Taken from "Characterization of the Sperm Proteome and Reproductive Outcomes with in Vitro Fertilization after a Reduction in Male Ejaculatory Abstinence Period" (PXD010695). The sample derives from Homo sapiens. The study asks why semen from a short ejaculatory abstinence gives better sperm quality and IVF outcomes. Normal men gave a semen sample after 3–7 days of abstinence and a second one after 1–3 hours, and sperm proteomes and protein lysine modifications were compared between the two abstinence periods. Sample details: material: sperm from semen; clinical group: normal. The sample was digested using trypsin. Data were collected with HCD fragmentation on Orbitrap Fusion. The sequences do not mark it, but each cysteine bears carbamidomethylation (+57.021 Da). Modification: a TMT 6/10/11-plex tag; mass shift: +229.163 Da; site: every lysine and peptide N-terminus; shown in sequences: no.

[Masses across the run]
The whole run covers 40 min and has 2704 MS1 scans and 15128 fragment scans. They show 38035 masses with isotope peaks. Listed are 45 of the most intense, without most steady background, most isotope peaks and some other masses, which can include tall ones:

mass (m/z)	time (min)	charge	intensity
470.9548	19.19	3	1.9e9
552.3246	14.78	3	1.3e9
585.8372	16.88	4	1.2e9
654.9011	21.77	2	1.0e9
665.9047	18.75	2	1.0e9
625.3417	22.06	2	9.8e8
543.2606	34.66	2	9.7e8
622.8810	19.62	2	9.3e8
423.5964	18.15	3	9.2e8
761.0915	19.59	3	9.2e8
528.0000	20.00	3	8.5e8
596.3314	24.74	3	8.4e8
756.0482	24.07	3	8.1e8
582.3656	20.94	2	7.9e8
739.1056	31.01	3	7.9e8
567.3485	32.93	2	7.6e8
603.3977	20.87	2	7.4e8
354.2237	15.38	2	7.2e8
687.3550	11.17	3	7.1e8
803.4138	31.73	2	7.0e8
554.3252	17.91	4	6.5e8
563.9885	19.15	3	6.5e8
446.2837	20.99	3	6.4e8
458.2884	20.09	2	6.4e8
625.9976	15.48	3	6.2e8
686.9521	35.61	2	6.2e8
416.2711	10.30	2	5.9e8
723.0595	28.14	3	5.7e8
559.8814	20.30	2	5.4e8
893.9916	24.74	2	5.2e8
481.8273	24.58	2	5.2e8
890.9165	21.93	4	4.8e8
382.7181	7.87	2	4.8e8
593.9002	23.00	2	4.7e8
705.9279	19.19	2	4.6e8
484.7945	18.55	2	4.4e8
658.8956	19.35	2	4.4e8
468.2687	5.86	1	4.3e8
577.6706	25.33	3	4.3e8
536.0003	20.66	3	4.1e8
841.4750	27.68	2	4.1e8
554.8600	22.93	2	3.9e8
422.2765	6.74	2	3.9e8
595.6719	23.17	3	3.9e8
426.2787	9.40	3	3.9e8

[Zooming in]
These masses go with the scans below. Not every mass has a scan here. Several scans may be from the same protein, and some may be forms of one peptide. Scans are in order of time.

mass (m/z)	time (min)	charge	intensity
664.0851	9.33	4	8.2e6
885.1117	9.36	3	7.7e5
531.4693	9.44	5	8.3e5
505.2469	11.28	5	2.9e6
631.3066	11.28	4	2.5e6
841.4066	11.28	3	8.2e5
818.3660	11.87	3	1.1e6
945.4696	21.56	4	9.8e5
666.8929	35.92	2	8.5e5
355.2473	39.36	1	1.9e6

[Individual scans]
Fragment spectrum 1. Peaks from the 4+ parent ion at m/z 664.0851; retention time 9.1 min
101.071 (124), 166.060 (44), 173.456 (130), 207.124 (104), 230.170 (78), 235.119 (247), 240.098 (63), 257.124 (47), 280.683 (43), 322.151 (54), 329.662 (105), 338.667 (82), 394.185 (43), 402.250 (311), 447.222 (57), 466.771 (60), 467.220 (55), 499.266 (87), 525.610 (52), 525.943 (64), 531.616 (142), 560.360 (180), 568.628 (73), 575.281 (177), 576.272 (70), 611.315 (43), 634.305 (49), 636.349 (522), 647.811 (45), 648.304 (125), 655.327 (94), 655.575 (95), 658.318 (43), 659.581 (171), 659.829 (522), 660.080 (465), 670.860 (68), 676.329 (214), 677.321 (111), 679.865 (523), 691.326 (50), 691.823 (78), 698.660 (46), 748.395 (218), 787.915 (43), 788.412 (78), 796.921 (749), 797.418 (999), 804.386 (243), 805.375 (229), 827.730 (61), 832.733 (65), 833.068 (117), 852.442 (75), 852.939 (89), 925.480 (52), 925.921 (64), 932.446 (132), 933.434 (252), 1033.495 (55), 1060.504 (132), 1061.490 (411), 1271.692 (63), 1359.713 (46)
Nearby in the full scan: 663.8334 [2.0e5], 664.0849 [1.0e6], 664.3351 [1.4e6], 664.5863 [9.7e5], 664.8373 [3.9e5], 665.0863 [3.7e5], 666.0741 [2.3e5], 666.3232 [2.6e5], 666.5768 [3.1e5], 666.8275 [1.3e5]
Rank 1: GCQTQQ[Deamidated]QPHSPQNESRPSK (60%); else GCQTQ[Deamidated]QQPHSPQNESRPSK (25%); else GCQTQQQ[Deamidated]PHSPQNESRPSK (15%)
Too few site-determining ions to place the modification firmly.
Protein: Sperm mitochondrial-associated cysteine-rich protein (SMCP, P49901)
Fragments explained for the leading candidate:
101.071 124 imm(Q)
166.060 44 ?
173.456 130 ?
207.124 104 internal PH-28
230.170 78 intact tag
235.119 247 internal PH
240.098 63 ?
257.124 47 ?
280.683 43 y3^2
322.151 54 internal PHS
329.662 105 ?
338.667 82 ?
394.185 43 ?
402.250 311 y5^2
447.222 57 b2
466.771 60 y6^2
467.220 55 ?
499.266 87 y11^3
525.610 52 ?
525.943 64 ?
531.616 142 y12^3
560.360 180 y3
568.628 73 ?
575.281 177 b3
576.272 70 ?
611.315 43 ?
634.305 49 ?
636.349 522 y9^2
647.811 45 ?
648.304 125 b9^2
655.327 94 ?
655.575 95 ?
658.318 43 b4-18
659.581 171 p-18^4
659.829 522 p-17^4
660.080 465 p-17^4 M+1
670.860 68 y10-18^2
676.329 214 b4
677.321 111 ?
679.865 523 y10^2
691.326 50 ?
691.823 78 b10^2
698.660 46 b16^3
748.395 218 y11^2
787.915 43 y12-18^2
788.412 78 y12-17^2
796.921 749 y12^2
797.418 999 y12^2 M+1
804.386 243 b5
805.375 229 ?
827.730 61 ?
832.733 65 ?
833.068 117 ?
852.442 75 y13-17^2
852.939 89 y13-17^2 M+1
925.480 52 y14^2
925.921 64 b14^2
932.446 132 ?
933.434 252 b6
1033.495 55 a7
1060.504 132 ?
1061.490 411 b7
1271.692 63 y9
1359.713 46 ?

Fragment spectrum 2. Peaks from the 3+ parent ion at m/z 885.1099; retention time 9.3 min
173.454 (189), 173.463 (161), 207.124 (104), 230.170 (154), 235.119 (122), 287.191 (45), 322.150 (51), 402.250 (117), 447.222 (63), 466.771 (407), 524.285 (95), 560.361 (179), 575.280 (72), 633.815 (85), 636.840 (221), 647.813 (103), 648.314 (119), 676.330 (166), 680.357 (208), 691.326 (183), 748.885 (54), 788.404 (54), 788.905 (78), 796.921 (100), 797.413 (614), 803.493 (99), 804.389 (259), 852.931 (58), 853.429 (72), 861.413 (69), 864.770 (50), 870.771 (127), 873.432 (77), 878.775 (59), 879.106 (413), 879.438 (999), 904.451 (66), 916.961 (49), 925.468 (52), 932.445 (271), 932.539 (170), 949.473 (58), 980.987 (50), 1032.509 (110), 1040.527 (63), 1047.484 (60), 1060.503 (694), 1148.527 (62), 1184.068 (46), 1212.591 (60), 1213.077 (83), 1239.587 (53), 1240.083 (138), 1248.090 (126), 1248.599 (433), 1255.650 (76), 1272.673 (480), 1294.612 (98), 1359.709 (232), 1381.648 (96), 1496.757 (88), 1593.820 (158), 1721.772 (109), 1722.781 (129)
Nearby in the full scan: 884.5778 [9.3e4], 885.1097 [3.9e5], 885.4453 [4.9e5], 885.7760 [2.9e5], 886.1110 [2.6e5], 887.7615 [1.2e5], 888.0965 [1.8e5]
Rank 1: GCQTQQQPHSPQN[Deamidated]ESRPSK (99%)
Protein: Sperm mitochondrial-associated cysteine-rich protein (SMCP, P49901)
Peaks accounted for:
173.454 189 ?
173.463 161 ?
207.124 104 internal PH-28
230.170 154 intact tag
235.119 122 internal PH
287.191 45 b1
322.150 51 internal PHS
402.250 117 y5^2
447.222 63 b2
466.771 407 y6^2
524.285 95 y7^2
560.361 179 y3
575.280 72 b3
633.815 85 ?
636.840 221 y9^2
647.813 103 b9^2
648.314 119 b9^2 M+1
676.330 166 b4
680.357 208 y10^2
691.326 183 b10^2
748.885 54 y11^2
788.404 54 y12-18^2
788.905 78 y12-17^2
796.921 100 ?
797.413 614 y12^2
803.493 99 y5
804.389 259 b5
852.931 58 y13-17^2
853.429 72 y13-17^2 M+1
861.413 69 ?
864.770 50 ?
870.771 127 ?
873.432 77 ?
878.775 59 ?
879.106 413 p-18^3
879.438 999 p-17^3
904.451 66 a6
916.961 49 y14-17^2
925.468 52 y14^2
932.445 271 b6
932.539 170 y6
949.473 58 ?
980.987 50 y15-17^2
1032.509 110 a7
1040.527 63 ?
1047.484 60 b16^2
1060.503 694 b7
1148.527 62 ?
1184.068 46 y18^2
1212.591 60 ?
1213.077 83 ?
1239.587 53 ?
1240.083 138 ?
1248.090 126 ?
1248.599 433 ?
1255.650 76 y9-17
1272.673 480 y9
1294.612 98 b9
1359.709 232 y10
1381.648 96 b10
1496.757 88 y11
1593.820 158 y12
1721.772 109 b13
1722.781 129 b13 M+1

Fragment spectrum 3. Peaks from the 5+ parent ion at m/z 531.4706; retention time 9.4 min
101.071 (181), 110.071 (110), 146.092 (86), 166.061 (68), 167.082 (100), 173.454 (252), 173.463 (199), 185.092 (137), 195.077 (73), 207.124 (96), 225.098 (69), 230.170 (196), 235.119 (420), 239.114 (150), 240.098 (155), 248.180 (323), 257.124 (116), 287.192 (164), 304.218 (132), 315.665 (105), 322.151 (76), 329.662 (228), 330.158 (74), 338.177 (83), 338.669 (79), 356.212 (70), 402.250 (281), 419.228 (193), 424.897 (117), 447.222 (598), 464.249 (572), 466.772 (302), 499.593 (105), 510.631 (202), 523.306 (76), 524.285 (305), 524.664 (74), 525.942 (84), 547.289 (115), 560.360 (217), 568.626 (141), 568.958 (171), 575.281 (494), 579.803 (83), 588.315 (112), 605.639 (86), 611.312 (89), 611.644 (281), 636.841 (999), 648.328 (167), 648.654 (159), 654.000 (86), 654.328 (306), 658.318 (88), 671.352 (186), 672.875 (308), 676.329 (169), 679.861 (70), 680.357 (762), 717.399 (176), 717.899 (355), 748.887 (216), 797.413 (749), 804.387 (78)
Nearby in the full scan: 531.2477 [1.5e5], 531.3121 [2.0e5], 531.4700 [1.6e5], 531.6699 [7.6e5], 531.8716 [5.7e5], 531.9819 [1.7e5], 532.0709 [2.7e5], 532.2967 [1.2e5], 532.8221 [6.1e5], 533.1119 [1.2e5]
Same neutral mass as scan 2, in a different charge state and at about the same time. The peaks in common include that scan's y3, y5^2, y6^2, y7^2, y9^2, y10^2, y11^2 and y12^2.
Rank 1: GCQTQQQPHSPQN[Deamidated]ESRPSK (98%)
Protein: Sperm mitochondrial-associated cysteine-rich protein (SMCP, P49901)
Peaks accounted for:
101.071 181 imm(Q)
110.071 110 imm(H)
146.092 86 ?
166.061 68 ?
167.082 100 internal SP-18
173.454 252 ?
173.463 199 ?
185.092 137 internal SP
195.077 73 ?
207.124 96 internal PH-28
225.098 69 internal HS
230.170 196 intact tag
235.119 420 internal PH
239.114 150 ?
240.098 155 ?
248.180 323 ?
257.124 116 internal QQ
287.192 164 b1
304.218 132 ?
315.665 105 ?
322.151 76 internal PHS
329.662 228 ?
330.158 74 ?
338.177 83 ?
338.669 79 ?
356.212 70 ?
402.250 281 y5^2
419.228 193 a2
424.897 117 y9^3
447.222 598 b2
464.249 572 ?
466.772 302 y6^2
499.593 105 y11^3
510.631 202 ?
523.306 76 ?
524.285 305 y7^2
524.664 74 ?
525.942 84 ?
547.289 115 a3
560.360 217 y3
568.626 141 ?
568.958 171 ?
575.281 494 b3
579.803 83 y8-17^2
588.315 112 y8^2
605.639 86 ?
611.312 89 ?
611.644 281 ?
636.841 999 y9^2
648.328 167 ?
648.654 159 ?
654.000 86 ?
654.328 306 ?
658.318 88 b4-18
671.352 186 y10-18^2
672.875 308 ?
676.329 169 b4
679.861 70 ?
680.357 762 y10^2
717.399 176 ?
717.899 355 ?
748.887 216 y11^2
797.413 749 y12^2
804.387 78 b5

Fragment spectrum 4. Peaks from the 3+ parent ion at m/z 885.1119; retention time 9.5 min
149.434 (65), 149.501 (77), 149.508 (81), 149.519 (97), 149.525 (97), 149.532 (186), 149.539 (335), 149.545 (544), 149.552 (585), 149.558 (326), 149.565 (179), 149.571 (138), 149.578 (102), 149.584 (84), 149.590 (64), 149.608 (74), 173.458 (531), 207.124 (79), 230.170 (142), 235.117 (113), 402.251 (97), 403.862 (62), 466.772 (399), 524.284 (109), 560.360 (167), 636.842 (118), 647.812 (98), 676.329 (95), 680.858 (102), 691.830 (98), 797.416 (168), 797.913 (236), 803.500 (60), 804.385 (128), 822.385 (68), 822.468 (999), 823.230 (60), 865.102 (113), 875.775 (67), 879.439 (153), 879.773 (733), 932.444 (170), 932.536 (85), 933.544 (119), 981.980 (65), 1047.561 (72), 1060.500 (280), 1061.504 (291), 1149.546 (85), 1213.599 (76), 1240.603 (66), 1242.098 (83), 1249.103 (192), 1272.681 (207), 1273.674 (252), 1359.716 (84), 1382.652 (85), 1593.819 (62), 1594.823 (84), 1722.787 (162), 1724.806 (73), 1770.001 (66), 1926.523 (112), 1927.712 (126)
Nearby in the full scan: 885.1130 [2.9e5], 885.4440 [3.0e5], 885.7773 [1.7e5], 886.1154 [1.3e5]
The same neutral mass as scan 3, at another charge and at about the same time. Shared peaks include that scan's b4, b5, y3, y5^2, y6^2, y7^2, y9^2 and y12^2.
Rank 1: GCQTQQQPHSPQN[Deamidated]ESRPSK (99%)
Protein: Sperm mitochondrial-associated cysteine-rich protein (SMCP, P49901)
Peaks accounted for:
149.434 65 ?
149.501 77 ?
149.508 81 ?
149.519 97 ?
149.525 97 ?
149.532 186 ?
149.539 335 ?
149.545 544 ?
149.552 585 ?
149.558 326 ?
149.565 179 ?
149.571 138 ?
149.578 102 ?
149.584 84 ?
149.590 64 ?
149.608 74 ?
173.458 531 ?
207.124 79 ?
230.170 142 intact tag
235.117 113 ?
402.251 97 y5^2
403.862 62 ?
466.772 399 y6^2
524.284 109 y7^2
560.360 167 y3
636.842 118 y9^2
647.812 98 b9^2
676.329 95 b4
680.858 102 ?
691.830 98 ?
797.416 168 y12^2
797.913 236 y12^2 M+1
803.500 60 y5
804.385 128 b5
822.385 68 ?
822.468 999 ?
823.230 60 ?
865.102 113 ?
875.775 67 ?
879.439 153 p-17^3
879.773 733 ?
932.444 170 b6
932.536 85 y6
933.544 119 ?
981.980 65 ?
1047.561 72 y7
1060.500 280 b7
1061.504 291 b7 M+1
1149.546 85 ?
1213.599 76 ?
1240.603 66 ?
1242.098 83 ?
1249.103 192 ?
1272.681 207 y9
1273.674 252 y9 M+1
1359.716 84 y10
1382.652 85 ?
1593.819 62 y12
1594.823 84 y12 M+1
1722.787 162 ?
1724.806 73 ?
1770.001 66 ?
1926.523 112 ?
1927.712 126 ?

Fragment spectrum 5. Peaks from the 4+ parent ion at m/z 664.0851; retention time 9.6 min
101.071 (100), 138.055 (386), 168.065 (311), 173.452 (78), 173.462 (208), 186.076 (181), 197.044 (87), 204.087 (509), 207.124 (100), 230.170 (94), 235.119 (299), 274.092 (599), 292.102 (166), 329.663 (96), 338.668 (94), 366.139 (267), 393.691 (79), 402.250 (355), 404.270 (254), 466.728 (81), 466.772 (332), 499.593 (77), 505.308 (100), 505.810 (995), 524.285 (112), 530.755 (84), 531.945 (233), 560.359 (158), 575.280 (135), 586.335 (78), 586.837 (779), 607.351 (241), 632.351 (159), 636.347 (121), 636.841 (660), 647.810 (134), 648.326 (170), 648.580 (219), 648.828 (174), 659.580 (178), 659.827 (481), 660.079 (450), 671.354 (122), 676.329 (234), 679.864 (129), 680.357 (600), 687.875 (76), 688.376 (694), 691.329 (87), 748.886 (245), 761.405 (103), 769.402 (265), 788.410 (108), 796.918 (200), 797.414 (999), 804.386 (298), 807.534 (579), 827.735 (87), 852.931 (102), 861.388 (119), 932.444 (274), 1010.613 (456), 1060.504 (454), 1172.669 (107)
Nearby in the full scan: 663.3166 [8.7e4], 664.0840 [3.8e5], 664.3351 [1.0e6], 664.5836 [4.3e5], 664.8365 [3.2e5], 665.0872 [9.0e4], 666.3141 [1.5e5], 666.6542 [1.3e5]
Same neutral mass as scan 4, in a different charge state and at about the same time. Recurring here: scan 4's b7, b9^2, y3, y5^2, y6^2, y7^2, y9^2 and y12^2.
Rank 1: GCQTQQQPHSPQN[Deamidated]ESRPSK (95%)
Protein: Sperm mitochondrial-associated cysteine-rich protein (SMCP, P49901)
Peaks accounted for:
101.071 100 imm(Q)
138.055 386 ?
168.065 311 ?
173.452 78 ?
173.462 208 ?
186.076 181 ?
197.044 87 ?
204.087 509 ?
207.124 100 ?
230.170 94 intact tag
235.119 299 ?
274.092 599 ?
292.102 166 ?
329.663 96 ?
338.668 94 ?
366.139 267 ?
393.691 79 ?
402.250 355 y5^2
404.270 254 ?
466.728 81 ?
466.772 332 y6^2
499.593 77 y11^3
505.308 100 ?
505.810 995 ?
524.285 112 y7^2
530.755 84 ?
531.945 233 y12^3
560.359 158 y3
575.280 135 b3
586.335 78 ?
586.837 779 ?
607.351 241 ?
632.351 159 ?
636.347 121 ?
636.841 660 y9^2
647.810 134 b9^2
648.326 170 ?
648.580 219 ?
648.828 174 ?
659.580 178 p-18^4
659.827 481 p-17^4
660.079 450 p-17^4 M+1
671.354 122 y10-18^2
676.329 234 b4
679.864 129 ?
680.357 600 y10^2
687.875 76 ?
688.376 694 ?
691.329 87 b10^2
748.886 245 y11^2
761.405 103 ?
769.402 265 ?
788.410 108 y12-18^2
796.918 200 ?
797.414 999 y12^2
804.386 298 b5
807.534 579 ?
827.735 87 ?
852.931 102 y13-17^2
861.388 119 b13^2
932.444 274 b6
1010.613 456 ?
1060.504 454 b7
1172.669 107 ?

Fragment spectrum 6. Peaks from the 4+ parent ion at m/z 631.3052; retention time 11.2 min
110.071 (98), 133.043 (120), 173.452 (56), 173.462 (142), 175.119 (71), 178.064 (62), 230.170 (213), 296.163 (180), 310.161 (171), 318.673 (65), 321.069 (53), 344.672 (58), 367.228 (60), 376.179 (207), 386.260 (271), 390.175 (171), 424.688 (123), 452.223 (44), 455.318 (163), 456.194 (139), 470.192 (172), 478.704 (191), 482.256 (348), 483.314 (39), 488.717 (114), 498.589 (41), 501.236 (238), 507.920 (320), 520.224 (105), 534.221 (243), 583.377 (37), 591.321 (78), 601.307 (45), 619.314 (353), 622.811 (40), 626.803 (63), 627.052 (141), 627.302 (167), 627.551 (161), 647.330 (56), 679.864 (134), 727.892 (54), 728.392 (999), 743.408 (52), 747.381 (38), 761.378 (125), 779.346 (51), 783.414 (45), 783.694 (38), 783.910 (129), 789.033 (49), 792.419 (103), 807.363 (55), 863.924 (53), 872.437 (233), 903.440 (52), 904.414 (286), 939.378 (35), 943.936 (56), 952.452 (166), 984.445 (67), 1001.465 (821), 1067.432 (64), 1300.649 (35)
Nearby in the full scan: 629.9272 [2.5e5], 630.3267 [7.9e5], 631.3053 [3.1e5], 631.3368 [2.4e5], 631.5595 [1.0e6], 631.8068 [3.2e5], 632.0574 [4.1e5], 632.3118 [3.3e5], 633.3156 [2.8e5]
Rank 1: HN[Deamidated]HCCQPKPPCCIQAR (99%)
Protein: Sperm mitochondrial-associated cysteine-rich protein (SMCP, P49901)
Peaks accounted for:
110.071 98 imm(H)
133.043 120 imm(C(cam))
173.452 56 ?
173.462 142 ?
175.119 71 y1
178.064 62 ?
230.170 213 intact tag
296.163 180 ?
310.161 171 b3^2
318.673 65 ?
321.069 53 internal CC
344.672 58 ?
367.228 60 b1
376.179 207 ?
386.260 271 ?
390.175 171 b4^2
424.688 123 ?
452.223 44 ?
455.318 163 internal PK
456.194 139 ?
470.192 172 b5^2
478.704 191 ?
482.256 348 b2
483.314 39 ?
488.717 114 ?
498.589 41 ?
501.236 238 y8^2
507.920 320 b8^3
520.224 105 ?
534.221 243 b6^2
583.377 37 internal QPK
591.321 78 a3
601.307 45 b3-18
619.314 353 b3
622.811 40 ?
626.803 63 p-18^4
627.052 141 p-17^4
627.302 167 p-17^4 M+1
627.551 161 p-17^4 M+2
647.330 56 y5
679.864 134 y9^2
727.892 54 ?
728.392 999 y10^2
743.408 52 internal CQPK
747.381 38 ?
761.378 125 b8^2
779.346 51 b4
783.414 45 ?
783.694 38 ?
783.910 129 y11-17^2
789.033 49 ?
792.419 103 y11^2
807.363 55 y6
863.924 53 y12-17^2
872.437 233 y12^2
903.440 52 ?
904.414 286 y7
939.378 35 b5
943.936 56 y13-17^2
952.452 166 y13^2
984.445 67 y8-17
1001.465 821 y8
1067.432 64 b6
1300.649 35 ?

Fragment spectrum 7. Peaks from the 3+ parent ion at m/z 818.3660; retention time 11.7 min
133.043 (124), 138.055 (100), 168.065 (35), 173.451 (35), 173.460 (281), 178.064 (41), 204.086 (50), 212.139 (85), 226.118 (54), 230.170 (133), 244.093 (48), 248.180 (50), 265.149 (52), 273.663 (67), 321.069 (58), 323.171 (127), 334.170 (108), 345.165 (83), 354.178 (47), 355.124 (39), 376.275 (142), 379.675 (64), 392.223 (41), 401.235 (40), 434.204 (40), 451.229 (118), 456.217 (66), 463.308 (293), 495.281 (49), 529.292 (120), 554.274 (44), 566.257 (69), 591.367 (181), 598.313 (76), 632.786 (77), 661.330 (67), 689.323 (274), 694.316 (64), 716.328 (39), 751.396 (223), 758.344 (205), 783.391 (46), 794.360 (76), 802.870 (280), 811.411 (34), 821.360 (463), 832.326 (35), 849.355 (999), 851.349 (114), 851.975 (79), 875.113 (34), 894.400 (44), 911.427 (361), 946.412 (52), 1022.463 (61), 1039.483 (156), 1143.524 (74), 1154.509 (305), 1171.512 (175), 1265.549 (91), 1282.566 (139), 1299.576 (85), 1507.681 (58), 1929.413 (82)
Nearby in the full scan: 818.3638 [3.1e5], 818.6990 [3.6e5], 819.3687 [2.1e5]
Rank 1: GNQCCPPQQN[Deamidated]QCCQSK (98%)
Protein: Sperm mitochondrial-associated cysteine-rich protein (SMCP, P49901)
Peaks accounted for:
133.043 124 imm(C(cam))
138.055 100 ?
168.065 35 ?
173.451 35 ?
173.460 281 ?
178.064 41 ?
204.086 50 ?
212.139 85 ?
226.118 54 internal PQ
230.170 133 intact tag
244.093 48 internal QN[Deamidated]
248.180 50 ?
265.149 52 ?
273.663 67 ?
321.069 58 internal CC
323.171 127 internal PPQ
334.170 108 ?
345.165 83 ?
354.178 47 internal PQQ
355.124 39 ?
376.275 142 y1
379.675 64 ?
392.223 41 ?
401.235 40 b2
434.204 40 ?
451.229 118 internal PPQQ
456.217 66 y5^2
463.308 293 y2
495.281 49 ?
529.292 120 b3
554.274 44 ?
566.257 69 internal PPQQN[Deamidated]
591.367 181 y3
598.313 76 ?
632.786 77 y8-18^2
661.330 67 a4
689.323 274 b4
694.316 64 internal PPQQN[Deamidated]Q
716.328 39 ?
751.396 223 y4
758.344 205 ?
783.391 46 ?
794.360 76 y11-17^2
802.870 280 y11^2
811.411 34 ?
821.360 463 a5
832.326 35 b5-17
849.355 999 b5
851.349 114 ?
851.975 79 ?
875.113 34 ?
894.400 44 y5-17
911.427 361 y5
946.412 52 b6
1022.463 61 y6-17
1039.483 156 y6
1143.524 74 a8
1154.509 305 y7
1171.512 175 b8
1265.549 91 y8-17
1282.566 139 y8
1299.576 85 b9
1507.681 58 y10
1929.413 82 ?

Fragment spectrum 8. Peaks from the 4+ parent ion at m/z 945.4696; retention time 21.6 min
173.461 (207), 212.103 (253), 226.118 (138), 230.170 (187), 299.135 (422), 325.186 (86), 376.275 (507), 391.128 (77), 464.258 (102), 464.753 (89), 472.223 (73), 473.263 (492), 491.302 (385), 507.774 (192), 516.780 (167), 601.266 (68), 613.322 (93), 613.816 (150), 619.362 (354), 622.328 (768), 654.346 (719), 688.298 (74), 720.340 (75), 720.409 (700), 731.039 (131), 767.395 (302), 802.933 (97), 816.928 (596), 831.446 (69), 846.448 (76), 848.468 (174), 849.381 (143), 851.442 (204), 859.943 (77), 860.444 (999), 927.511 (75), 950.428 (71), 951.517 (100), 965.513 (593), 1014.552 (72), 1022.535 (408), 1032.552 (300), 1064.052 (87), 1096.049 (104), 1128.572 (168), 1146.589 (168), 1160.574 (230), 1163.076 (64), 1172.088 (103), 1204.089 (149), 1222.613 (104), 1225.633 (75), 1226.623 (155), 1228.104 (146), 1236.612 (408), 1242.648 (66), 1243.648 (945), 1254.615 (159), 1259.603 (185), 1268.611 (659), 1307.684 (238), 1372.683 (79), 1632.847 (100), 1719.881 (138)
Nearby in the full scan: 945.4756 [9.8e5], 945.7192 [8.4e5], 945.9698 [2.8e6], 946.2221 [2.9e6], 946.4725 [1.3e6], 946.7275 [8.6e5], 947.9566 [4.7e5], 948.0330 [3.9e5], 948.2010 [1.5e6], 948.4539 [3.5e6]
Rank 1: CCGLETKPEVSPLNM[Oxidation]ESEPNSPQTQDK (99%)
Protein: Sperm mitochondrial-associated cysteine-rich protein (SMCP, P49901)
Peaks accounted for:
173.461 207 ?
212.103 253 internal PN
226.118 138 internal PQ
230.170 187 intact tag
299.135 422 internal PNS
325.186 86 internal PLN
376.275 507 y1
391.128 77 internal NM[Oxidation]E
464.258 102 y6-18^2
464.753 89 y6-17^2
472.223 73 internal PLNM[Oxidation]
473.263 492 y6^2
491.302 385 y2
507.774 192 y7-18^2
516.780 167 y7^2
601.266 68 internal PLNM[Oxidation]E
613.322 93 y9-18^2
613.816 150 y9-17^2
619.362 354 y3
622.328 768 y9^2
654.346 719 b7^2
688.298 74 internal PLNM[Oxidation]ES
720.340 75 b4
720.409 700 y4
731.039 131 ?
767.395 302 b9^2
802.933 97 ?
816.928 596 b10^2
831.446 69 y5-17
846.448 76 ?
848.468 174 y5
849.381 143 b5
851.442 204 b11-18^2
859.943 77 ?
860.444 999 b11^2
927.511 75 y6-18
950.428 71 b6
951.517 100 ?
965.513 593 b13^2
1014.552 72 ?
1022.535 408 b14^2
1032.552 300 y7
1064.052 87 ?
1096.049 104 b15^2
1128.572 168 ?
1146.589 168 y8
1160.574 230 b16^2
1163.076 64 ?
1172.088 103 ?
1204.089 149 b17^2
1222.613 104 ?
1225.633 75 y9-18
1226.623 155 y9-17
1228.104 146 ?
1236.612 408 ?
1242.648 66 ?
1243.648 945 y9
1254.615 159 ?
1259.603 185 b18-18^2
1268.611 659 b18^2
1307.684 238 b7
1372.683 79 y10
1632.847 100 b10
1719.881 138 b11

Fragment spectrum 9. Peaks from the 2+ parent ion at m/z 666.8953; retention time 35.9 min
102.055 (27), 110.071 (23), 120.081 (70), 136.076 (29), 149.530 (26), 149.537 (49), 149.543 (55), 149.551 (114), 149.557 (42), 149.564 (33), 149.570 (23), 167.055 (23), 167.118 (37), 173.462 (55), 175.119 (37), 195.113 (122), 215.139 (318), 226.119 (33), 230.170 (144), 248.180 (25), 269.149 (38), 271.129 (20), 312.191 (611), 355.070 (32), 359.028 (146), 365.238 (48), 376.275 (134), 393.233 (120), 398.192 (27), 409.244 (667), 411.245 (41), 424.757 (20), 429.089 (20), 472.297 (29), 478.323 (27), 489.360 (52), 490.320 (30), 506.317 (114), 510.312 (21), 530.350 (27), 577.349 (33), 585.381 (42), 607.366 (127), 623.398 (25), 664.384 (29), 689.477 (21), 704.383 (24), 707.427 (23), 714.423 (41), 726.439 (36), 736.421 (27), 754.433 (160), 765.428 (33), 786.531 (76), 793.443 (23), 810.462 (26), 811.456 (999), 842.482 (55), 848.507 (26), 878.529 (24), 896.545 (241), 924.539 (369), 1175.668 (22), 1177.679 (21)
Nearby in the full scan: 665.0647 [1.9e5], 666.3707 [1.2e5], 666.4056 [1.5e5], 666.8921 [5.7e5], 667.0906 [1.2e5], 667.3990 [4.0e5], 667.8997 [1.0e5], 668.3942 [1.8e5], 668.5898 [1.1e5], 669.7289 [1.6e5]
Rank 1: YLTFGIPPPV (95%)
Protein: Uncharacterized protein C5orf52 (C5orf52, A6NGY3)
Peaks accounted for:
102.055 27 ?
110.071 23 ?
120.081 70 imm(F)
136.076 29 imm(Y)
149.530 26 ?
149.537 49 ?
149.543 55 ?
149.551 114 ?
149.557 42 ?
149.564 33 ?
149.570 23 ?
167.055 23 ?
167.118 37 internal PP-28
173.462 55 ?
175.119 37 ?
195.113 122 internal PP
215.139 318 y2
226.119 33 ?
230.170 144 intact tag
248.180 25 ?
269.149 38 ?
271.129 20 ?
312.191 611 y3
355.070 32 ?
359.028 146 ?
365.238 48 a1
376.275 134 ?
393.233 120 b1
398.192 27 ?
409.244 667 y4
411.245 41 ?
424.757 20 ?
429.089 20 ?
472.297 29 ?
478.323 27 a2
489.360 52 ?
490.320 30 ?
506.317 114 b2
510.312 21 ?
530.350 27 ?
577.349 33 ?
585.381 42 ?
607.366 127 b3
623.398 25 ?
664.384 29 ?
689.477 21 ?
704.383 24 ?
707.427 23 ?
714.423 41 ?
726.439 36 a4
736.421 27 b4-18
754.433 160 b4
765.428 33 ?
786.531 76 ?
793.443 23 b5-18
810.462 26 ?
811.456 999 b5
842.482 55 ?
848.507 26 ?
878.529 24 ?
896.545 241 a6
924.539 369 b6
1175.668 22 ?
1177.679 21 ?

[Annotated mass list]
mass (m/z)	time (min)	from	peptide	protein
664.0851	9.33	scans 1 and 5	GCQTQQQPHSPQN[Deamidated]ESRPSK	SMCP
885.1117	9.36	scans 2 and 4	GCQTQQQPHSPQN[Deamidated]ESRPSK	SMCP
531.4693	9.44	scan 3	GCQTQQQPHSPQN[Deamidated]ESRPSK	SMCP
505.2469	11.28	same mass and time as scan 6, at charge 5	HN[Deamidated]HCCQPKPPCCIQAR	SMCP
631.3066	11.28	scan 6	HN[Deamidated]HCCQPKPPCCIQAR	SMCP
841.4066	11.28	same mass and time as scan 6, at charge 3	HN[Deamidated]HCCQPKPPCCIQAR	SMCP
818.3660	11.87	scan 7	GNQCCPPQQN[Deamidated]QCCQSK	SMCP
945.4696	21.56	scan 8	CCGLETKPEVSPLNM[Oxidation]ESEPNSPQTQDK	SMCP
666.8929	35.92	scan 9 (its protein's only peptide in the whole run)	YLTFGIPPPV	C5orf52 (rests on one peptide)
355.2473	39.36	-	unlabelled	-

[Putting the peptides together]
- Scans 1, 2, 3, 4, 5, 6, 7 and 8: 4 peptides of Sperm mitochondrial-associated cysteine-rich protein (SMCP, P49901). These scans cover residues 15-30 and 55-116 of its 116 residues.